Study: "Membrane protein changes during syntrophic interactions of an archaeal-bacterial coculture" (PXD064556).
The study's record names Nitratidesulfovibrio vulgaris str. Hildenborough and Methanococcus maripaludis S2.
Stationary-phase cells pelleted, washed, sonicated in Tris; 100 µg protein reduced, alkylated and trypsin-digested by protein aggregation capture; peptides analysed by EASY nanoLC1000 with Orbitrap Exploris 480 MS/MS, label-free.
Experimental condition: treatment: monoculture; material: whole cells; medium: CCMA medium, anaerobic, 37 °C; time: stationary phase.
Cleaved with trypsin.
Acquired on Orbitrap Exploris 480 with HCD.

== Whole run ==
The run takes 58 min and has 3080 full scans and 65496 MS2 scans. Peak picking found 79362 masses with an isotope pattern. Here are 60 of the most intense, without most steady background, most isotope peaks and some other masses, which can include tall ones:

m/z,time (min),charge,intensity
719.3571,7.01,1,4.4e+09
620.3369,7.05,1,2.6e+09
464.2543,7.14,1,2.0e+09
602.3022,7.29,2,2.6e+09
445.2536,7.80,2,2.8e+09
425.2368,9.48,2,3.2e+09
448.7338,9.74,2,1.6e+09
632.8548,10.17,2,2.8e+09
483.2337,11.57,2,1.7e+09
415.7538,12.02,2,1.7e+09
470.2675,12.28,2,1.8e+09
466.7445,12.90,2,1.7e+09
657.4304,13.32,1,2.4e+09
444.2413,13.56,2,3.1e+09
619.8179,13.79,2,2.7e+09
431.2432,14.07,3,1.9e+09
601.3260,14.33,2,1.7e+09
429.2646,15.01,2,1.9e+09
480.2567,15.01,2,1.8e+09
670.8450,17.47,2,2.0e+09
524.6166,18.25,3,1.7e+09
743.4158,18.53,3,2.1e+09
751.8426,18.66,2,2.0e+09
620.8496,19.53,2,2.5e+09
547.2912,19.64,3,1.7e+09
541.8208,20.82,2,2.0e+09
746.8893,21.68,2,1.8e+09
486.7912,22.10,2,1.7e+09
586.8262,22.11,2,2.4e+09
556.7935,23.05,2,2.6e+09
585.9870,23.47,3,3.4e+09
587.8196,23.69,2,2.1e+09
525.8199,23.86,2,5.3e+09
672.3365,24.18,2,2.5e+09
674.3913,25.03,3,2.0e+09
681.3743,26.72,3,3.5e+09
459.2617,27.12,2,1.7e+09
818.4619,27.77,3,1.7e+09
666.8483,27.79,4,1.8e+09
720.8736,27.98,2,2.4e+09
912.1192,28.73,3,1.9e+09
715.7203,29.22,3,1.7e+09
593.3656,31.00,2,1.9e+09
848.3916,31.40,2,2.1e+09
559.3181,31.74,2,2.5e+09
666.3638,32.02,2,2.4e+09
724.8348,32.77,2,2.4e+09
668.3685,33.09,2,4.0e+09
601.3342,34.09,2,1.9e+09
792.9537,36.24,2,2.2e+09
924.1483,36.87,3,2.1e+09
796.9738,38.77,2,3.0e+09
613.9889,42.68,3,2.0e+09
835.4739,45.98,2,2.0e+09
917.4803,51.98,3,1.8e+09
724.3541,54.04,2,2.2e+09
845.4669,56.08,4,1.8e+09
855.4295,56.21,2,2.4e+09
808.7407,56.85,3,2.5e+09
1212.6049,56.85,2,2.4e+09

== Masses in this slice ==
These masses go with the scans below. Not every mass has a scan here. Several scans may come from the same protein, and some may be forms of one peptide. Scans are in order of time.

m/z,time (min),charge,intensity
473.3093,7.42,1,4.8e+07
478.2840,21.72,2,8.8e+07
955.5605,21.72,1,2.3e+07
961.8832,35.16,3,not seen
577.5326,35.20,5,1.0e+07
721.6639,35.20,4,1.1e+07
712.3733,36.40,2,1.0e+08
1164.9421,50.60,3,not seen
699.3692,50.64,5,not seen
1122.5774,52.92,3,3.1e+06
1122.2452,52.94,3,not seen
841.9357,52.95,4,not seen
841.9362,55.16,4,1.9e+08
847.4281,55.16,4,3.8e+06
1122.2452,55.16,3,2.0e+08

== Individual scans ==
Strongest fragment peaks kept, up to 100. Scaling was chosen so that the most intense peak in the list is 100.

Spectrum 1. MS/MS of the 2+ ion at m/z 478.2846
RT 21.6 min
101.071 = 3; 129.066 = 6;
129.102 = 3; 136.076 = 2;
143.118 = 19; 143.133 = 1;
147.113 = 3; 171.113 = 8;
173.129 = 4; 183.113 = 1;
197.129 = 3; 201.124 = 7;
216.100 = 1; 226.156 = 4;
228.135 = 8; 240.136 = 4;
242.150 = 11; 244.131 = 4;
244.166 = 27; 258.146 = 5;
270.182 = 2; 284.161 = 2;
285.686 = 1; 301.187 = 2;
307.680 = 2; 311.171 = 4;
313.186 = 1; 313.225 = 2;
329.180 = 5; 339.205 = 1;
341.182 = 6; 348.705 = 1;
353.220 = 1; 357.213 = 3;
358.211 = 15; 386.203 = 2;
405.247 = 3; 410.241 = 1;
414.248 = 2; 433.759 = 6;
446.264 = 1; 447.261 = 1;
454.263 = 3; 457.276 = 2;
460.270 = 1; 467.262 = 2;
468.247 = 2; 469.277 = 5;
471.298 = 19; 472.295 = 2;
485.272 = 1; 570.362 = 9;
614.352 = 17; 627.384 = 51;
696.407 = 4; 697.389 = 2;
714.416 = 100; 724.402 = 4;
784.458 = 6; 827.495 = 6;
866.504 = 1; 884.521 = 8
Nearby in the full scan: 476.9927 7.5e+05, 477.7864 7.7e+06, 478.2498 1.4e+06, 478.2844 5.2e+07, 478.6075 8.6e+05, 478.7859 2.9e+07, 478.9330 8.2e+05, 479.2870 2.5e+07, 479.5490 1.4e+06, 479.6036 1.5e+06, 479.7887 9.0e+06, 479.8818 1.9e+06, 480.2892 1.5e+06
Peak assignments: 147.113 is y1+; 244.166 is y2+; 358.211 is y3+; 471.298 is y4+; 570.362 is y5+; 285.686 is y5++; 627.384 is y6+; 714.416 is y7+; 827.495 is y8+; 414.248 is y8++; 884.521 is y9+; 129.066 is b2+; 242.150 is b3+; 329.180 is b4+; 386.203 is b5+; 485.272 is b6+; 129.102 is y1-H2O+; 226.156 is y2-H2O+; 341.182 is y3-NH3+; 454.263 is y4-NH3+; 696.407 is y7-H2O+; 697.389 is y7-NH3+; 348.705 is y7-H2O++; 405.247 is y8-H2O++; 866.504 is y9-H2O+; 433.759 is y9-H2O++; 311.171 is b4-H2O+; 467.262 is b6-H2O+; 101.071 is a2+; 301.187 is a4+; 457.276 is a6+; 469.277 is parent-H2O++; 173.129 is LS-CO internal; 183.113 is LS-H2O internal; 201.124 is LS internal; 240.136 is GLS-H2O internal; 244.131 is SGV internal; 258.146 is GLS internal; 270.182 is GVL internal; 357.213 is LSGV internal
Candidate sequences:
#1 AGLSGVLNPK (confident, 99%)
Protein: A-type ATP synthase subunit I (atpI, Q6LYF2)
Probable second peptide in the scan: AVGIPAAIDK (2+), giving 171.113 is b2+; 228.135 is b3+; 446.264 is y4+; 614.352 is y6+; 784.458 is y8+

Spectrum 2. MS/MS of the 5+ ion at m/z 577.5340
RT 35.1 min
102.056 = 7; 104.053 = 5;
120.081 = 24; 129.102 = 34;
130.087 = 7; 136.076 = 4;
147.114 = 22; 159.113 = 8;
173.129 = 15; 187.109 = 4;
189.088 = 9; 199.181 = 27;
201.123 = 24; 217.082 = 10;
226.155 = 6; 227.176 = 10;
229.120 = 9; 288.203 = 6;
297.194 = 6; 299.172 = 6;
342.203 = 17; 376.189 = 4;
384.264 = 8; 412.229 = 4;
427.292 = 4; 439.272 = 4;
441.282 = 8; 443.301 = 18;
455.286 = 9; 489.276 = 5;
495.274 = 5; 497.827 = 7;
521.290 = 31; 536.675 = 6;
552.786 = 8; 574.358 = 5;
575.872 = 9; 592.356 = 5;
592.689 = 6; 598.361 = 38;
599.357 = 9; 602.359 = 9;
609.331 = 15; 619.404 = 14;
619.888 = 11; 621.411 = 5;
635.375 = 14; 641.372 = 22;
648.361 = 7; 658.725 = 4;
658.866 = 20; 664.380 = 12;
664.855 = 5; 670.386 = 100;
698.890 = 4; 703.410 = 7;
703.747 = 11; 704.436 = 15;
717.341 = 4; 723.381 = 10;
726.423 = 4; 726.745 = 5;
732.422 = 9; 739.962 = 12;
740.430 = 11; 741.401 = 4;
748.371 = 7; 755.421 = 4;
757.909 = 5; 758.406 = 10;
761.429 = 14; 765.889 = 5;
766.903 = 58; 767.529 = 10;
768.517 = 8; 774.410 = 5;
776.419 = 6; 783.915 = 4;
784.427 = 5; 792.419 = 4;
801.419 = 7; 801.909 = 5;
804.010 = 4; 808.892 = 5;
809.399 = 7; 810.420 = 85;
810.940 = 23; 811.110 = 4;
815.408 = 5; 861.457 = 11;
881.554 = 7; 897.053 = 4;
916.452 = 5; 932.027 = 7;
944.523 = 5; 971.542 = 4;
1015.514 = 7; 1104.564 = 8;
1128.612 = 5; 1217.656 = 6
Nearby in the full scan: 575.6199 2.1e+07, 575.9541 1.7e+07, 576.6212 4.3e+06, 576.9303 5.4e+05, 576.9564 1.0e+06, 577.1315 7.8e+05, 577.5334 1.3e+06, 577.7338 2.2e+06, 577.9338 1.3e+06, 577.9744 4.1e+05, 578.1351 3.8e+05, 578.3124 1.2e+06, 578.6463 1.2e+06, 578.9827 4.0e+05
Peak assignments: 147.114 is y1+; 443.301 is y4+; 767.529 is y7+; 384.264 is y7++; 881.554 is y8+; 441.282 is y8++; 497.827 is y9++; 575.872 is y11++; 704.436 is y14++; 739.962 is y15++; 804.010 is y16++; 897.053 is y18++; 598.361 is y18+++; 641.372 is y19+++; 670.386 is y20+++; 703.410 is y21+++; 732.422 is y22+++; 761.429 is y23+++; 227.176 is b2+; 342.203 is b3+; 455.286 is b4+; 602.359 is b5+; 776.419 is b7+; 129.102 is y1-H2O+; 130.087 is y1-NH3+; 758.406 is b7-H2O+; 944.523 is b9-H2O+; 815.408 is b16-NH3++; 199.181 is a2+; 427.292 is a4+; 574.358 is a5+; 297.194 is PAK internal; 376.189 is DLF internal; 489.276 is LDLF internal; 621.411 is PKVPAK internal; 102.056 is imm. E; 120.081 is imm. F; 703.747 is y21+++ M+1
Candidate sequences:
#1 LLDLFSSVSEGEKAGLSGVLNPKVPAKK (confident, 99%)
Protein: A-type ATP synthase subunit I (atpI, Q6LYF2)

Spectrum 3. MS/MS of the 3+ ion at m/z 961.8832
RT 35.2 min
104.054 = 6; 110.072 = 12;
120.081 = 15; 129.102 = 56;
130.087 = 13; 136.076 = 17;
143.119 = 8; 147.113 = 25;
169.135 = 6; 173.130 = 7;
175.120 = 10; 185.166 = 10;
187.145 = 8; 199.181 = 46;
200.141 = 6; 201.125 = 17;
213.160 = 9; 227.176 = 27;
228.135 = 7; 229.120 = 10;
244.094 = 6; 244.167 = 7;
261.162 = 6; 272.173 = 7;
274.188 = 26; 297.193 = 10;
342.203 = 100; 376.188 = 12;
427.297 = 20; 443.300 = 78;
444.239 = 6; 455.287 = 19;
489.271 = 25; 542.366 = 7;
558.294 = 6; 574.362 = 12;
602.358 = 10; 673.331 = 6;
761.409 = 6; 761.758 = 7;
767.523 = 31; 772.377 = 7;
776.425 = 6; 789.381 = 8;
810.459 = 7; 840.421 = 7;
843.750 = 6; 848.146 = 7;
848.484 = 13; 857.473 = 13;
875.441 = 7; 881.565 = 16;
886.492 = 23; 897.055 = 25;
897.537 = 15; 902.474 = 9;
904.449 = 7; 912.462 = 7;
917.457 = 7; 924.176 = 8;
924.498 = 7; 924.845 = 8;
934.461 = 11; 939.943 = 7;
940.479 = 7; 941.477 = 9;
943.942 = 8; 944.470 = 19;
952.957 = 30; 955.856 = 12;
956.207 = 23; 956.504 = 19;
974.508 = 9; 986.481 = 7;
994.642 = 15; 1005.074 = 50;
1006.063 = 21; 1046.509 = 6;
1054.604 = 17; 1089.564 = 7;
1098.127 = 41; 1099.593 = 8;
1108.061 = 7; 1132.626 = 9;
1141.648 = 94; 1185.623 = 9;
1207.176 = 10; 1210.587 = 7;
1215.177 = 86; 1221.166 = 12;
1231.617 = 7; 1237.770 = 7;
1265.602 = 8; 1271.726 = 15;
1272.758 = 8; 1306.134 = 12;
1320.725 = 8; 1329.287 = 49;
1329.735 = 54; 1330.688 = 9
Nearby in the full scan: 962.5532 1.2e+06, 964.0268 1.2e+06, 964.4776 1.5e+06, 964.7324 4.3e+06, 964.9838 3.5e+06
The same neutral mass as scan 2, in a different charge state and at about the same time. The peaks in common include scan 2's b3+, b4+, b5+, b7+, y1+, y4+, y7+ and y8+.
Peak assignments: 147.113 is y1+; 443.300 is y4+; 542.366 is y5+; 767.523 is y7+; 881.565 is y8+; 994.642 is y9+; 1237.770 is y12+; 1005.074 is y20++; 1054.604 is y21++; 1098.127 is y22++; 1141.648 is y23++; 1215.177 is y24++; 1271.726 is y25++; 848.146 is y25+++; 886.492 is y26+++; 227.176 is b2+; 342.203 is b3+; 455.287 is b4+; 602.358 is b5+; 776.425 is b7+; 1221.166 is b24++; 129.102 is y1-H2O+; 130.087 is y1-NH3+; 1132.626 is y23-H2O++; 1320.725 is y26-NH3++; 857.473 is b8-H2O+; 199.181 is a2+; 574.362 is a5+; 956.207 is parent-NH3+++; 173.130 is LS-CO internal; 185.166 is VL-CO internal; 200.141 is KA internal; 201.125 is LS internal; 213.160 is VL internal; 228.135 is LN internal; 229.120 is LD internal; 261.162 is LF internal; 297.193 is PAK internal; 376.188 is DLF internal; 489.271 is LDLF internal; 120.081 is imm. F; 848.484 is y25+++ M+1
Candidate sequences:
#1 LLDLFSSVSEGEKAGLSGVLNPKVPAKK (confident, 99%)
Protein: A-type ATP synthase subunit I (atpI, Q6LYF2)

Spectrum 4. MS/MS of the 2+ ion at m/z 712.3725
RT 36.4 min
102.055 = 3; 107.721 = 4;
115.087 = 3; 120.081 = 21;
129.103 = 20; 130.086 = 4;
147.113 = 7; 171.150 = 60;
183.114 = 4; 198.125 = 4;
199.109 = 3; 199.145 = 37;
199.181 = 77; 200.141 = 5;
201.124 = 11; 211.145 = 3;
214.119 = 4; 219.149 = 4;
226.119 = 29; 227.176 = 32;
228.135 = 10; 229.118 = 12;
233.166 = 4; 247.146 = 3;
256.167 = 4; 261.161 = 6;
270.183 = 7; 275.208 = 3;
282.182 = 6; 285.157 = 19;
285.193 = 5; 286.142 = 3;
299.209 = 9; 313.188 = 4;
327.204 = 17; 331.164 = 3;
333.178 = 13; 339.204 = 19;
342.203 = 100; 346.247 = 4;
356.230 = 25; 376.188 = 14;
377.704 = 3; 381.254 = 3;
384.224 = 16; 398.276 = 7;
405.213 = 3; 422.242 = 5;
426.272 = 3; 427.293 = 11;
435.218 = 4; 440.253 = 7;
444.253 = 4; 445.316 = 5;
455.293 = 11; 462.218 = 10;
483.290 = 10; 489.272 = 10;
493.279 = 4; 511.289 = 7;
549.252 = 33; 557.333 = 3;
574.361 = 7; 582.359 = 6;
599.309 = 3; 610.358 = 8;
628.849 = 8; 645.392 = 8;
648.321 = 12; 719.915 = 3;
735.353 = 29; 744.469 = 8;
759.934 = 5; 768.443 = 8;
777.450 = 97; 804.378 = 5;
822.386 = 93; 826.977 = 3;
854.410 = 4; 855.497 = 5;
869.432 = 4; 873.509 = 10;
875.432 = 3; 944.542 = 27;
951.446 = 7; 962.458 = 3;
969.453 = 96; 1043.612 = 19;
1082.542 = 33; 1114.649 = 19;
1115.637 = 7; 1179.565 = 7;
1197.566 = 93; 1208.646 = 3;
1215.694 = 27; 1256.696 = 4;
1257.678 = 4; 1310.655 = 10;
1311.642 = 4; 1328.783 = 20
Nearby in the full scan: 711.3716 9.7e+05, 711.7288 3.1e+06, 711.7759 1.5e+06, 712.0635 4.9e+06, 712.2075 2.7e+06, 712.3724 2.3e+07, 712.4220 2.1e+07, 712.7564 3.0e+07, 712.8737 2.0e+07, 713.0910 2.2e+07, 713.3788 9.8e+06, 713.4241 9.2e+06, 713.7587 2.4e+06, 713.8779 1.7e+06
Relative to scan 3, the neutral mass is about 1459.90 Da lighter. Recurring here: that scan's b2+, b3+ and y1+.
Peak assignments: 147.113 is y1+; 333.178 is y3+; 462.218 is y4+; 549.252 is y5+; 648.321 is y6+; 735.353 is y7+; 822.386 is y8+; 969.453 is y9+; 1082.542 is y10+; 1197.566 is y11+; 1310.655 is y12+; 227.176 is b2+; 342.203 is b3+; 129.103 is y1-H2O+; 130.086 is y1-NH3+; 804.378 is y8-H2O+; 951.446 is y9-H2O+; 1179.565 is y11-H2O+; 199.181 is a2+; 201.124 is LD-CO internal; 229.118 is LD internal; 233.166 is LF-CO internal; 261.161 is LF internal; 376.188 is DLF internal; 489.272 is LDLF internal; 102.055 is imm. E; 120.081 is imm. F
Candidate sequences:
#1 LLDLFSSVSEGEK (confident, 99%)
Protein: A-type ATP synthase subunit I (atpI, Q6LYF2)
Probable second peptide in the scan: VVAGVGVPQLTAVAEVAEVAKK (3+), giving 199.145 is b2+; 270.183 is b3+; 275.208 is y2+; 327.204 is b4+; 346.247 is y3+; 426.272 is b5+; 445.316 is y4+; 483.290 is b6+; 574.361 is y5+; 582.359 is b7+; 645.392 is y6+; 873.509 is y8+; 944.542 is y9+; 1043.612 is y10+; 1114.649 is y11+; 1215.694 is y12+; 1328.783 is y13+

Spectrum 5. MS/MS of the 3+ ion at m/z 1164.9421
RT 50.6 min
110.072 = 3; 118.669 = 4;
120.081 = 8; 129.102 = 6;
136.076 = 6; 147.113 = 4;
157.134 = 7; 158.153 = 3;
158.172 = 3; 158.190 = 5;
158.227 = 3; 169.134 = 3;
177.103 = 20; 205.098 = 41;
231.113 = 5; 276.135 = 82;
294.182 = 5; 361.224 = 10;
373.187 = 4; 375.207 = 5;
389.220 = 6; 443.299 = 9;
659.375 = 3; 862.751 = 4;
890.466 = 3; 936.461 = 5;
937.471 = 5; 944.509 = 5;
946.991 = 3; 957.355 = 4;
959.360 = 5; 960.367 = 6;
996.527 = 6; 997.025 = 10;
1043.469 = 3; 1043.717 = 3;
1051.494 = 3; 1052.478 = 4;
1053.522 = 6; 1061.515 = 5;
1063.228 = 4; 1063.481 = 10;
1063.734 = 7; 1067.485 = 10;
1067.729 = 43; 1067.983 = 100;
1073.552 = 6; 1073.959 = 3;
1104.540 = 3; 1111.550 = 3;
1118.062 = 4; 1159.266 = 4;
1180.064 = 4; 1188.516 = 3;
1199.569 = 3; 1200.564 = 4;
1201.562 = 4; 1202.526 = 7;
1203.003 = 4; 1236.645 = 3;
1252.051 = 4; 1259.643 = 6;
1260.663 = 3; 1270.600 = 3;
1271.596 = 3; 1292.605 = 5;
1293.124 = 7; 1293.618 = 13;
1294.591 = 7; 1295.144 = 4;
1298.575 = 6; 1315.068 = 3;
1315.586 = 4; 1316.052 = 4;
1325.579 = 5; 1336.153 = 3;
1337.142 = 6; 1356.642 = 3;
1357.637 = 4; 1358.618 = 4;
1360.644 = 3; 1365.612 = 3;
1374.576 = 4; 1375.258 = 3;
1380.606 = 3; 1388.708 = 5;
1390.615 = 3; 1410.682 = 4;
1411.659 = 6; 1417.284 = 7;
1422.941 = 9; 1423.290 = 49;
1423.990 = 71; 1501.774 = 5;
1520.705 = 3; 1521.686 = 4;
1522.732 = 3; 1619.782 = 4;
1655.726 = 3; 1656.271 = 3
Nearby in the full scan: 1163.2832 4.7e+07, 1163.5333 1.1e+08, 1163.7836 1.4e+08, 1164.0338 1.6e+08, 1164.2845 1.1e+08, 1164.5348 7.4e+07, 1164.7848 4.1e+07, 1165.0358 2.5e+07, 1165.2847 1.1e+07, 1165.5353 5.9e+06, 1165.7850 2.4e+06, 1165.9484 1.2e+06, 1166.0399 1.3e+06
Peak assignments: 147.113 is y1+; 443.299 is y4+; 659.375 is y6+; 944.509 is y9+; 1073.552 is y10+; 1259.643 is y12+; 1388.708 is y13+; 1501.774 is y14+; 129.102 is b2++; 1236.645 is b11+; 946.991 is b17++; 996.527 is b18++; 294.182 is b5-NH3++; 1295.144 is b24-NH3++; 1159.266 is parent-NH3+++; 120.081 is imm. F; 997.025 is b18++ M+1
Candidate sequences:
#1 KKLSFSSSEEIISNVENVLESVEGEVSEPAKK (probable, 90%)
Protein: A-type ATP synthase subunit I (atpI, Q6LYF2)

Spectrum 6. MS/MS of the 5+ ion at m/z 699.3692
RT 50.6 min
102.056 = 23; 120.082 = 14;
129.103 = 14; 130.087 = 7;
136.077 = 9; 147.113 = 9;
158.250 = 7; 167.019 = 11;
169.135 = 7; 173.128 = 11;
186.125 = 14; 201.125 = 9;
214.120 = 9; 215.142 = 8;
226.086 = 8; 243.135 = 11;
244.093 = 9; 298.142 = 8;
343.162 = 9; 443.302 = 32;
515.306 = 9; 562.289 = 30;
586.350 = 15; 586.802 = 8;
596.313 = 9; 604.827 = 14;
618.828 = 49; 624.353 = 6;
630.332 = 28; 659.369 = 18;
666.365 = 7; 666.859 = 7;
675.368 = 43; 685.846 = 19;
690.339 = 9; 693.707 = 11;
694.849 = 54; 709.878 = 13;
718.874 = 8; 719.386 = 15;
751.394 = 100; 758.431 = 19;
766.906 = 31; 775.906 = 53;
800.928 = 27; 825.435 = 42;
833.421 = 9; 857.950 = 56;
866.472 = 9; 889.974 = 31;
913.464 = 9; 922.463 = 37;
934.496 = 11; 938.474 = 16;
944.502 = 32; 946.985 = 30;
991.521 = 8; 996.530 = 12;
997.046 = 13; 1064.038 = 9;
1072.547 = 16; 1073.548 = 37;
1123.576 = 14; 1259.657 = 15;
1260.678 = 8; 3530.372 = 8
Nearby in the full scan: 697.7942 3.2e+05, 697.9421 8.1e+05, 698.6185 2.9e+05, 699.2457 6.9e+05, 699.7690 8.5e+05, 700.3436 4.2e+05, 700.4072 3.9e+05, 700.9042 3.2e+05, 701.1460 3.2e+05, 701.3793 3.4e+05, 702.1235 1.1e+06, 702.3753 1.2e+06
The same neutral mass as scan 5, at another charge and at about the same time. Shared peaks include scan 5's b17++, b18++, y1+, y4+, y6+, y9+, y10+ and y12+.
Peak assignments: 147.113 is y1+; 443.302 is y4+; 659.369 is y6+; 758.431 is y7+; 944.502 is y9+; 1073.548 is y10+; 586.802 is y11++; 1259.657 is y12+; 630.332 is y12++; 694.849 is y13++; 751.394 is y14++; 800.928 is y15++; 857.950 is y16++; 922.463 is y17++; 1072.547 is y20++; 129.103 is b2++; 1123.576 is b10+; 562.289 is b10++; 618.828 is b11++; 675.368 is b12++; 718.874 is b13++; 775.906 is b14++; 825.435 is b15++; 889.974 is b16++; 946.985 is b17++; 996.530 is b18++; 130.087 is y1-NH3+; 685.846 is y13-H2O++; 913.464 is y17-H2O++; 1064.038 is y20-NH3++; 666.365 is b12-H2O++; 666.859 is b12-NH3++; 709.878 is b13-H2O++; 766.906 is b14-H2O++; 938.474 is b17-NH3++; 173.128 is LS-CO internal; 186.125 is NV-CO internal; 201.125 is LS internal; 214.120 is NV internal; 215.142 is EI-CO internal; 243.135 is EI internal; 244.093 is EN internal; 298.142 is EPA internal; 343.162 is NVE internal; 102.056 is imm. E; 120.082 is imm. F
Candidate sequences:
#1 KKLSFSSSEEIISNVENVLESVEGEVSEPAKK (confident, 99%)
Protein: A-type ATP synthase subunit I (atpI, Q6LYF2)

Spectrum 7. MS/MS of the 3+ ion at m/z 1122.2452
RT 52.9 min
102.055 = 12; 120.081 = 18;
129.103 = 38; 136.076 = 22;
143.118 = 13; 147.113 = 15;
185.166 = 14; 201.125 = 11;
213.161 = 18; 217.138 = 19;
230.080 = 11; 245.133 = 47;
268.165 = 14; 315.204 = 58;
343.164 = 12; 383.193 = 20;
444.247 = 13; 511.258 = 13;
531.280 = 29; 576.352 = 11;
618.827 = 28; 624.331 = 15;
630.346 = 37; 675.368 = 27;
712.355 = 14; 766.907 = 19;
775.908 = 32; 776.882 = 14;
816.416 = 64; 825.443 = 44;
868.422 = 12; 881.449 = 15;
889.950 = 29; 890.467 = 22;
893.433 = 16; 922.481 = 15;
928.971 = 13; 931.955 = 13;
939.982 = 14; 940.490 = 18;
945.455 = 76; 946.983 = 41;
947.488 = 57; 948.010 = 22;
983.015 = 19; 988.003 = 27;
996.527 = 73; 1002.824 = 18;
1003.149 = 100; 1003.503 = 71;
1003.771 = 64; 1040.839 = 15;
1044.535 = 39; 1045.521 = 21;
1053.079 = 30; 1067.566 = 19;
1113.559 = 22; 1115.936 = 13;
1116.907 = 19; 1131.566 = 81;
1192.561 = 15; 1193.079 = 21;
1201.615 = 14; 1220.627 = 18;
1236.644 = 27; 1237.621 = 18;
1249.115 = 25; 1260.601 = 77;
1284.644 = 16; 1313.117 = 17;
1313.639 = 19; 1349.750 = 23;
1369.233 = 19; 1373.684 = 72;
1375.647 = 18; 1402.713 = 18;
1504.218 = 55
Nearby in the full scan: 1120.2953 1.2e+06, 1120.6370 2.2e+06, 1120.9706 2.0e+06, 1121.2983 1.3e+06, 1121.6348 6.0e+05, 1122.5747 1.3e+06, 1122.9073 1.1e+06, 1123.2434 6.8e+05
Against scan 5, the neutral mass is about 128.09 Da lighter. Shared peaks include that scan's b2++, b11+, b17++, b18++ and y1+. Moved by the same mass: scan 5's y4+ to 315.204 (y3+ here), y6+ to 531.280 (y5+ here), y9+ to 816.416 (y8+ here), y10+ to 945.455 (y9+ here), y12+ to 1131.566 (y11+ here).
Peak assignments: 147.113 is y1+; 315.204 is y3+; 444.247 is y4+; 531.280 is y5+; 630.346 is y6+; 816.416 is y8+; 945.455 is y9+; 1044.535 is y10+; 1131.566 is y11+; 1260.601 is y12+; 1373.684 is y13+; 129.103 is b2++; 1236.644 is b11+; 618.827 is b11++; 1349.750 is b12+; 675.368 is b12++; 775.908 is b14++; 825.443 is b15++; 889.950 is b16++; 946.983 is b17++; 996.527 is b18++; 1053.079 is b19++; 201.125 is y2-NH3+; 1113.559 is y11-H2O+; 766.907 is b14-H2O++; 881.449 is b16-NH3++; 988.003 is b18-NH3++; 1201.615 is b22-H2O++; 185.166 is VL-CO internal; 213.161 is VL internal; 343.164 is NVE internal; 102.055 is imm. E; 120.081 is imm. F; 947.488 is b17++ M+1
Candidate sequences:
#1 KKLSFSSSEEIISNVENVLESVEGEVSEPAK (confident, 99%)
Protein: A-type ATP synthase subunit I (atpI, Q6LYF2)

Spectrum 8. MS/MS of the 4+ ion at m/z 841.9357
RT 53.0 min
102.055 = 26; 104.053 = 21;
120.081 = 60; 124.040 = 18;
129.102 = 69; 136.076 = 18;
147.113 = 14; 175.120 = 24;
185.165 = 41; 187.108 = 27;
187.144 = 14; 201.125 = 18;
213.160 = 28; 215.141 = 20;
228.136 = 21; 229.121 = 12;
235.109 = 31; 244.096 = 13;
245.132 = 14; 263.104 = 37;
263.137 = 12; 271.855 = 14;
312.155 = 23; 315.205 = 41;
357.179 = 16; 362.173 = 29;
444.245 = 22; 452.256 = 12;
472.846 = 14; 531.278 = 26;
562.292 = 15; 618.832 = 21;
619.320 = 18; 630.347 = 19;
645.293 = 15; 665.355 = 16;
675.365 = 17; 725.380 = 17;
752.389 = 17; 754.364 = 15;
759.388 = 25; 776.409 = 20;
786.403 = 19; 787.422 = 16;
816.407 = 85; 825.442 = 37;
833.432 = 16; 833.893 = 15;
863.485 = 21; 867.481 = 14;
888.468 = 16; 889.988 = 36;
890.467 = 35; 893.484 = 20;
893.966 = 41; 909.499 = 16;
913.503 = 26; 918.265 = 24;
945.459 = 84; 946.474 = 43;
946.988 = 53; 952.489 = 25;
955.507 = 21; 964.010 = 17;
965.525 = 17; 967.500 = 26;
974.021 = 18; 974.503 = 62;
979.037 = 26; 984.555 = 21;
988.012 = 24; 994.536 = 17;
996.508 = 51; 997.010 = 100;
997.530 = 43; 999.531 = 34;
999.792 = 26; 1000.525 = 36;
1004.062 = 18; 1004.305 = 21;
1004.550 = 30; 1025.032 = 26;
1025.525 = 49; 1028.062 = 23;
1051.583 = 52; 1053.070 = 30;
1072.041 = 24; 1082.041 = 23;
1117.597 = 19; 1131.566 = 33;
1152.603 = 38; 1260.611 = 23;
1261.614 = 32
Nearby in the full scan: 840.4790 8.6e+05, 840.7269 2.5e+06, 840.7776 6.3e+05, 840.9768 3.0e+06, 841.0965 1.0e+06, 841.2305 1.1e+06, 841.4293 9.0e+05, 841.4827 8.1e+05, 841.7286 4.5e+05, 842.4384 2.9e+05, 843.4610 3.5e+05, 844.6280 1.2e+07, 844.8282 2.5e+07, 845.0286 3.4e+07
The same neutral mass as scan 7, in a different charge state and at about the same time. The peaks in common include that scan's y3+, y4+, y5+, y6+, y8+, y9+, y11+ and y12+.
Peak assignments: 147.113 is y1+; 315.205 is y3+; 444.245 is y4+; 531.278 is y5+; 630.347 is y6+; 759.388 is y7+; 816.407 is y8+; 945.459 is y9+; 1131.566 is y11+; 1260.611 is y12+; 129.102 is b2++; 994.536 is b9+; 562.292 is b10++; 618.832 is b11++; 675.365 is b12++; 825.442 is b15++; 946.988 is b17++; 996.508 is b18++; 1053.070 is b19++; 1117.597 is b20++; 974.503 is b27+++; 201.125 is y2-NH3+; 988.012 is b18-NH3++; 1152.603 is b21-NH3++; 102.055 is imm. E; 120.081 is imm. F; 997.010 is b18++ M+1; 1261.614 is y12+ M+1
Candidate sequences:
#1 KKLSFSSSEEIISNVENVLESVEGEVSEPAK (confident, 99%)
Protein: A-type ATP synthase subunit I (atpI, Q6LYF2)

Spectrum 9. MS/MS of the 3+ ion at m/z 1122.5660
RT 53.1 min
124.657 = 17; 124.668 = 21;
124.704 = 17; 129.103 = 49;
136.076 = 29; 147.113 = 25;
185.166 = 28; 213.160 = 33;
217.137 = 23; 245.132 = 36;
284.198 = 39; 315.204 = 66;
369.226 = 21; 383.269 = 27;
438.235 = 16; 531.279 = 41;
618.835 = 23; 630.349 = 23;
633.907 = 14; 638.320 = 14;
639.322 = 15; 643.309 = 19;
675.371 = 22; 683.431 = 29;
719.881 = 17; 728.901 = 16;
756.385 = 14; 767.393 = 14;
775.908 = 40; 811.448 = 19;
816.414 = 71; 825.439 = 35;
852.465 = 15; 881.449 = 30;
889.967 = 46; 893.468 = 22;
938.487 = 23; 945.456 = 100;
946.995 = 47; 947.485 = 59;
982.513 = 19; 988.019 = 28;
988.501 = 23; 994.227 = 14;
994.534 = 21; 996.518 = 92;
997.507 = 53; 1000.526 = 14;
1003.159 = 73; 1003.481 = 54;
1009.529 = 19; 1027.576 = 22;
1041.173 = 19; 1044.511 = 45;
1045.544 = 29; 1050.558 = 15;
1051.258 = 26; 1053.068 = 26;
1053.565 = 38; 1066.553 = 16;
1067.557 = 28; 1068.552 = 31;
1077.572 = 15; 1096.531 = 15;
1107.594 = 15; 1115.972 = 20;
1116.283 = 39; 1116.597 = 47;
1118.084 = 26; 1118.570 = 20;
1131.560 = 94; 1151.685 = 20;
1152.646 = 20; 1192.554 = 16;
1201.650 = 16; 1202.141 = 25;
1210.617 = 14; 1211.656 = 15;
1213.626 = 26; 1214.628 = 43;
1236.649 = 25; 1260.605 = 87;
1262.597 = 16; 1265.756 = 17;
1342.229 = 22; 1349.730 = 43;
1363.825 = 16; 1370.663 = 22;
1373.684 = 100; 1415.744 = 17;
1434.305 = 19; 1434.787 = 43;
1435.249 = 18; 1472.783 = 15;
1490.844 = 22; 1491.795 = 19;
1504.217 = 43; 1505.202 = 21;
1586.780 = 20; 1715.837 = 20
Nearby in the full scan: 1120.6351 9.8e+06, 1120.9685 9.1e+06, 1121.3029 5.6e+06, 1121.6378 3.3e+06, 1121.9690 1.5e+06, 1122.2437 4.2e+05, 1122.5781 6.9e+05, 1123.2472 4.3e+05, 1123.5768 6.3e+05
Peak assignments: 147.113 is y1+; 315.204 is y3+; 531.279 is y5+; 630.349 is y6+; 816.414 is y8+; 945.456 is y9+; 1044.511 is y10+; 1131.560 is y11+; 1260.605 is y12+; 1373.684 is y13+; 1586.780 is y15+; 1715.837 is y16+; 129.103 is b2++; 994.534 is b9+; 1236.649 is b11+; 618.835 is b11++; 1349.730 is b12+; 675.371 is b12++; 775.908 is b14++; 825.439 is b15++; 889.967 is b16++; 946.995 is b17++; 996.518 is b18++; 1053.068 is b19++; 1210.617 is b22++; 767.393 is b14-NH3++; 881.449 is b16-NH3++; 938.487 is b17-NH3++; 988.019 is b18-NH3++; 1201.650 is b22-H2O++; 1202.141 is b22-NH3++; 185.166 is VL-CO internal; 213.160 is VL internal; 1053.565 is b19++ M+1
Candidate sequences:
#1 KKLSFSSSEEIISNVENVLESVEGEVSEPAK picked at isotope +1 (probable, 85%)
Protein: A-type ATP synthase subunit I (atpI, Q6LYF2)

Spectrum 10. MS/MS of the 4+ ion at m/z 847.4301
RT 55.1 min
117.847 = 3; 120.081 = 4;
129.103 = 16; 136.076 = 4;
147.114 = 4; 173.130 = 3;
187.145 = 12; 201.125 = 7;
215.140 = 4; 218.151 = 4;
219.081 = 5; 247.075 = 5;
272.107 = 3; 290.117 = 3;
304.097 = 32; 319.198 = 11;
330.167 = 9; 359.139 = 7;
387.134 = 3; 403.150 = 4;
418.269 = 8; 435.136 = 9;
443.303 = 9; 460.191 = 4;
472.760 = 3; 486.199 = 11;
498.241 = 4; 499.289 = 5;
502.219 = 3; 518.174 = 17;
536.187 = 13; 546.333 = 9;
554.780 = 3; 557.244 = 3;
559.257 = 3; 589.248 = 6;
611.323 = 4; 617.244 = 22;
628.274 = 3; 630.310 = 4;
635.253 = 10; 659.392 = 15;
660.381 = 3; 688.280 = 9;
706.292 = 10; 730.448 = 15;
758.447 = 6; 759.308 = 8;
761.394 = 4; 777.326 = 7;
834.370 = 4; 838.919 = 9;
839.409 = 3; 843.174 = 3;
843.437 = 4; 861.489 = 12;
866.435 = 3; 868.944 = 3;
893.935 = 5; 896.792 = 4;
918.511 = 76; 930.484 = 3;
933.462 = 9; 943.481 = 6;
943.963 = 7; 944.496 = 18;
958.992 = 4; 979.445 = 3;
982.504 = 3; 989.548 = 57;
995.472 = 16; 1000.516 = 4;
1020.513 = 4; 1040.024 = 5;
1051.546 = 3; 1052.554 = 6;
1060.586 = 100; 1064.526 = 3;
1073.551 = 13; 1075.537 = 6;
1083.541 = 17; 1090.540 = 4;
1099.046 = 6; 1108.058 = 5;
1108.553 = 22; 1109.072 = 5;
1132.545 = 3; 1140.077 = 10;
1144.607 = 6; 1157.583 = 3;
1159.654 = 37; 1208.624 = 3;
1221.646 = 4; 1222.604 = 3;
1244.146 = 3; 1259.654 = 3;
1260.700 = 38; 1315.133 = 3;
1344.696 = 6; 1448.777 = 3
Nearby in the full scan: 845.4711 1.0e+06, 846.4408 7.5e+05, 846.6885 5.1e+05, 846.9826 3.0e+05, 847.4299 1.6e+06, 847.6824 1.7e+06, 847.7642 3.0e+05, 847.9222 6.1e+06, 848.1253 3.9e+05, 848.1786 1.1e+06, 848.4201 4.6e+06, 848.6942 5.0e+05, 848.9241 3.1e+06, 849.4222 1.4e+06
Peak assignments: 147.114 is y1+; 443.303 is y4+; 758.447 is y7+; 944.496 is y9+; 472.760 is y9++; 1073.551 is y10+; 1259.654 is y12+; 933.462 is y17++; 1040.024 is y19++; 1083.541 is y20++; 1140.077 is y21++; 866.435 is b8+; 995.472 is b9+; 498.241 is b9++; 1108.553 is b10+; 554.780 is b10++; 1221.646 is b11+; 611.323 is b11++; 761.394 is b14++; 893.935 is b16++; 943.481 is b17++; 1064.526 is b19++; 1108.058 is b20++; 1157.583 is b21++; 1315.133 is b24++; 129.103 is y1-H2O+; 1090.540 is b10-H2O+; 1099.046 is b20-H2O++; 843.174 is parent-NH3++++; 330.167 is LES internal; 120.081 is imm. F
Candidate sequences:
#1 KLSFSSSEEIISNVENVLESVEGEVSEPAKK with a sodium ion in place of a proton (+21.982 Da) (unlocalised) (possible, 40%)
Protein: A-type ATP synthase subunit I (atpI, Q6LYF2), if the peptide is right

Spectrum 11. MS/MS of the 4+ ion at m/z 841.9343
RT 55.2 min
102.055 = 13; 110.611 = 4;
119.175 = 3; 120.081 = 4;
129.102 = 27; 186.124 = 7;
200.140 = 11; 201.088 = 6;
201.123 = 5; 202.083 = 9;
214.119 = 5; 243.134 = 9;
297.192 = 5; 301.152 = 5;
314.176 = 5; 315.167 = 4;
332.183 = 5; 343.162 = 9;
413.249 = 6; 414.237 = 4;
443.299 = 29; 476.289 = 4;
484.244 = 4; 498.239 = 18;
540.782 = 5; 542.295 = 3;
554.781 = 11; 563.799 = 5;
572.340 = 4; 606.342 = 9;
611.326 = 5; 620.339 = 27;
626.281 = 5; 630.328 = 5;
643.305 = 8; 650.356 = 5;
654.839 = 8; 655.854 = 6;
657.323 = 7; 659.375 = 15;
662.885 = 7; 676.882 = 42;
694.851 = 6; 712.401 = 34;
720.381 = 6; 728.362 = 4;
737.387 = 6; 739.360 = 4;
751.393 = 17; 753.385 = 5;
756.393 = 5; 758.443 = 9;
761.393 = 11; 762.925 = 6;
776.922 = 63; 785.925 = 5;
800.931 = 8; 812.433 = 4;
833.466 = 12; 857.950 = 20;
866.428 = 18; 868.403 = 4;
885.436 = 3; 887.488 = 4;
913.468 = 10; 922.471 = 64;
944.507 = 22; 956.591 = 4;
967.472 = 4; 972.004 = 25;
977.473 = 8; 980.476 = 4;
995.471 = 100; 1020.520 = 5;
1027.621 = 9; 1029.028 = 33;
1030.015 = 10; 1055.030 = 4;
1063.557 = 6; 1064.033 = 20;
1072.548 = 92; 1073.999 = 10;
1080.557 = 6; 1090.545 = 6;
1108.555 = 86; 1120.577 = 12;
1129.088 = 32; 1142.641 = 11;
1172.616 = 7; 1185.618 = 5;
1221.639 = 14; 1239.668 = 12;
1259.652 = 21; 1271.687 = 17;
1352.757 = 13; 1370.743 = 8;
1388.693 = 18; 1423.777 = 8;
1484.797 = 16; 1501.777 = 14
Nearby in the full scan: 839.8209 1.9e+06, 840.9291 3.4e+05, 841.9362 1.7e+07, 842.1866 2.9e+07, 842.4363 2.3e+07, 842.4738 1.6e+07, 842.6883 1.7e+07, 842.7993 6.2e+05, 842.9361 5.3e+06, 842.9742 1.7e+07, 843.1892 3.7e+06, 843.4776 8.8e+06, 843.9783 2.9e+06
Compared with scan 5, this peptide measures about 128.10 Da lighter. Shared peaks include scan 5's y4+, y6+, y9+, y12+, y13+ and y14+. Shifted by that mass: scan 5's b11+ to 1108.555 (b10+ here).
Peak assignments: 443.299 is y4+; 572.340 is y5+; 659.375 is y6+; 758.443 is y7+; 887.488 is y8+; 944.507 is y9+; 1172.616 is y11+; 1259.652 is y12+; 630.328 is y12++; 1388.693 is y13+; 694.851 is y13++; 1501.777 is y14+; 751.393 is y14++; 800.931 is y15++; 857.950 is y16++; 922.471 is y17++; 972.004 is y18++; 1029.028 is y19++; 1072.548 is y20++; 1129.088 is y21++; 1185.618 is y22++; 476.289 is b4+; 650.356 is b6+; 737.387 is b7+; 866.428 is b8+; 995.471 is b9+; 498.239 is b9++; 1108.555 is b10+; 554.781 is b10++; 1221.639 is b11+; 611.326 is b11++; 654.839 is b12++; 761.393 is b14++; 129.102 is y1-H2O+; 913.468 is y17-H2O++; 1020.520 is y19-NH3++; 1064.033 is y20-NH3++; 1120.577 is y21-NH3++; 1090.545 is b10-H2O+; 967.472 is a9+; 1080.557 is a10+; 186.124 is NV-CO internal; 201.123 is LS internal; 202.083 is SN internal; 214.119 is NV internal; 243.134 is EI internal; 297.192 is PAK internal; 301.152 is SNV internal; 315.167 is ISN internal; 343.162 is NVE internal; 414.237 is ISNV internal; 102.055 is imm. E; 120.081 is imm. F
Candidate sequences:
#1 KLSFSSSEEIISNVENVLESVEGEVSEPAKK (confident, 99%)
Protein: A-type ATP synthase subunit I (atpI, Q6LYF2)
Probable second peptide in the scan: AKNVEDAIRELIAEI (2+), giving 200.140 is b2+; 332.183 is y3+; 413.249 is b4+; 542.295 is b5+; 657.323 is b6+; 728.362 is b7+; 1027.621 is y9+; 1142.641 is y10+; 1239.668 is b11+; 1271.687 is y11+; 1352.757 is b12+; 1484.797 is y13+

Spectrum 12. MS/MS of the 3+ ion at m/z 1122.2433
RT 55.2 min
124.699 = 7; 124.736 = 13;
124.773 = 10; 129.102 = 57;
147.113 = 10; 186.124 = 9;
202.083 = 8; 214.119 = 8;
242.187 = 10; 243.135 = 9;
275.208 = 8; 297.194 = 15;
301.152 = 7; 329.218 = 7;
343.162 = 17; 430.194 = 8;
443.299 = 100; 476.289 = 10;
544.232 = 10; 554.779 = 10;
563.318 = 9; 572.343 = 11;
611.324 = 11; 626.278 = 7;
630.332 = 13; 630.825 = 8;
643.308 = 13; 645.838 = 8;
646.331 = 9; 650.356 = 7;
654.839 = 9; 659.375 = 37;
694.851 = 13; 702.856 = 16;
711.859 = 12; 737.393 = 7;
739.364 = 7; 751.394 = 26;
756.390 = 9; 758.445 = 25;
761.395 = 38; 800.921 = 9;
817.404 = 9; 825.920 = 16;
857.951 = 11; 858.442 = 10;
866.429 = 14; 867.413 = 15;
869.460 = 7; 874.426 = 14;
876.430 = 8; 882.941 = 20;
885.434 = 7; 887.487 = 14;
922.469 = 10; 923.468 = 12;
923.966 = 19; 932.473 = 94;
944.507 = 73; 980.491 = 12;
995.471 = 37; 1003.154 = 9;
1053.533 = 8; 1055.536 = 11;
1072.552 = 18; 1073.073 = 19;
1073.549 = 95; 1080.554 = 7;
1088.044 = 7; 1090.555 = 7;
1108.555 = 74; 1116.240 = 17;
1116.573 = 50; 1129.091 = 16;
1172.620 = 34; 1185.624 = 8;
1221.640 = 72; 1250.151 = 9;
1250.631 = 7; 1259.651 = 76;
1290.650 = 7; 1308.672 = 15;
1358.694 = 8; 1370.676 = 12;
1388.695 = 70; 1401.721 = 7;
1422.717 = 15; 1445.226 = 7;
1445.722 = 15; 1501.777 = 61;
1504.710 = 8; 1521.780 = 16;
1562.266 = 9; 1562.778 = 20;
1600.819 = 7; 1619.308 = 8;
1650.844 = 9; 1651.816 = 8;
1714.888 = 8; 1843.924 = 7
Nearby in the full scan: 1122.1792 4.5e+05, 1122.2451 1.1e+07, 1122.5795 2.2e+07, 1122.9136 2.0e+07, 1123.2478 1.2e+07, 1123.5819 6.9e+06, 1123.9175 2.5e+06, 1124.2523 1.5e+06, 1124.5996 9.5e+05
The same neutral mass as scan 11, in a different charge state and at about the same time. The peaks in common include scan 11's y14+, y14++, y15++, y16++, y17++, y20++, y21++ and y22++.
Peak assignments: 147.113 is y1+; 275.208 is y2+; 443.299 is y4+; 572.343 is y5+; 659.375 is y6+; 758.445 is y7+; 887.487 is y8+; 944.507 is y9+; 1073.549 is y10+; 1172.620 is y11+; 1259.651 is y12+; 630.332 is y12++; 1388.695 is y13+; 694.851 is y13++; 1501.777 is y14+; 751.394 is y14++; 800.921 is y15++; 1714.888 is y16+; 857.951 is y16++; 1843.924 is y17+; 922.469 is y17++; 1072.552 is y20++; 1129.091 is y21++; 1185.624 is y22++; 1250.151 is y23++; 1401.721 is y26++; 1445.226 is y27++; 1562.266 is y29++; 242.187 is b2+; 329.218 is b3+; 476.289 is b4+; 563.318 is b5+; 650.356 is b6+; 737.393 is b7+; 866.429 is b8+; 995.471 is b9+; 1108.555 is b10+; 554.779 is b10++; 1221.640 is b11+; 611.324 is b11++; 1308.672 is b12+; 654.839 is b12++; 1422.717 is b13+; 711.859 is b13++; 1521.780 is b14+; 761.395 is b14++; 1650.844 is b15+; 825.920 is b15++; 882.941 is b16++; 932.473 is b17++; 1053.533 is b19++; 129.102 is y1-H2O+; 1055.536 is y10-H2O+; 1370.676 is y13-H2O+; 1090.555 is b10-H2O+; 1290.650 is b12-H2O+; 645.838 is b12-H2O++; 646.331 is b12-NH3++; 702.856 is b13-H2O++; 817.404 is b15-NH3++; 874.426 is b16-NH3++; 923.468 is b17-H2O++; 923.966 is b17-NH3++; 980.491 is b18-NH3++; 1088.044 is b20-H2O++; 1080.554 is a10+; 1116.240 is parent-H2O+++; 1116.573 is parent-NH3+++; 186.124 is NV-CO internal; 202.083 is SN internal; 214.119 is NV internal; 243.135 is EI internal; 297.194 is PAK internal; 301.152 is SNV internal; 343.162 is NVE internal; 430.194 is SNVE internal; 1445.722 is y27++ M+1; 1562.778 is y29++ M+1
Candidate sequences:
#1 KLSFSSSEEIISNVENVLESVEGEVSEPAKK (confident, 99%)
Protein: A-type ATP synthase subunit I (atpI, Q6LYF2)

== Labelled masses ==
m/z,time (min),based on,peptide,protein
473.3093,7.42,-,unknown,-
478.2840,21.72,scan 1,AGLSGVLNPK,atpI
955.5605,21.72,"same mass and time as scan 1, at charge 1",AGLSGVLNPK,atpI
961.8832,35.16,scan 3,LLDLFSSVSEGEKAGLSGVLNPKVPAKK,atpI
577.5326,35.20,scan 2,LLDLFSSVSEGEKAGLSGVLNPKVPAKK,atpI
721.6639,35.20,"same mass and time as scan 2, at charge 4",LLDLFSSVSEGEKAGLSGVLNPKVPAKK,atpI
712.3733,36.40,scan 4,LLDLFSSVSEGEK,atpI
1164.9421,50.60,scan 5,KKLSFSSSEEIISNVENVLESVEGEVSEPAKK,atpI
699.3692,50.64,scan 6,KKLSFSSSEEIISNVENVLESVEGEVSEPAKK,atpI
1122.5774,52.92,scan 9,KKLSFSSSEEIISNVENVLESVEGEVSEPAK picked at isotope +1,atpI
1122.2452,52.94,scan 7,KKLSFSSSEEIISNVENVLESVEGEVSEPAK,atpI
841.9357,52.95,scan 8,KKLSFSSSEEIISNVENVLESVEGEVSEPAK,atpI
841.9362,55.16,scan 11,KLSFSSSEEIISNVENVLESVEGEVSEPAKK,atpI
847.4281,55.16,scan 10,KLSFSSSEEIISNVENVLESVEGEVSEPAKK with a sodium ion in place of a proton (+21.982 Da); the site is not settled (only a guess),"atpI, if the peptide is right"
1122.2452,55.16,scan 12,KLSFSSSEEIISNVENVLESVEGEVSEPAKK,atpI

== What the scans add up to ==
- Scans 1, 2, 3, 4, 5, 6, 7, 8, 9, 11 and 12: 6 peptides of A-type ATP synthase subunit I (atpI, Q6LYF2). These scans cover residues 71-129 of its 686 residues. Scan 10 may belong here too.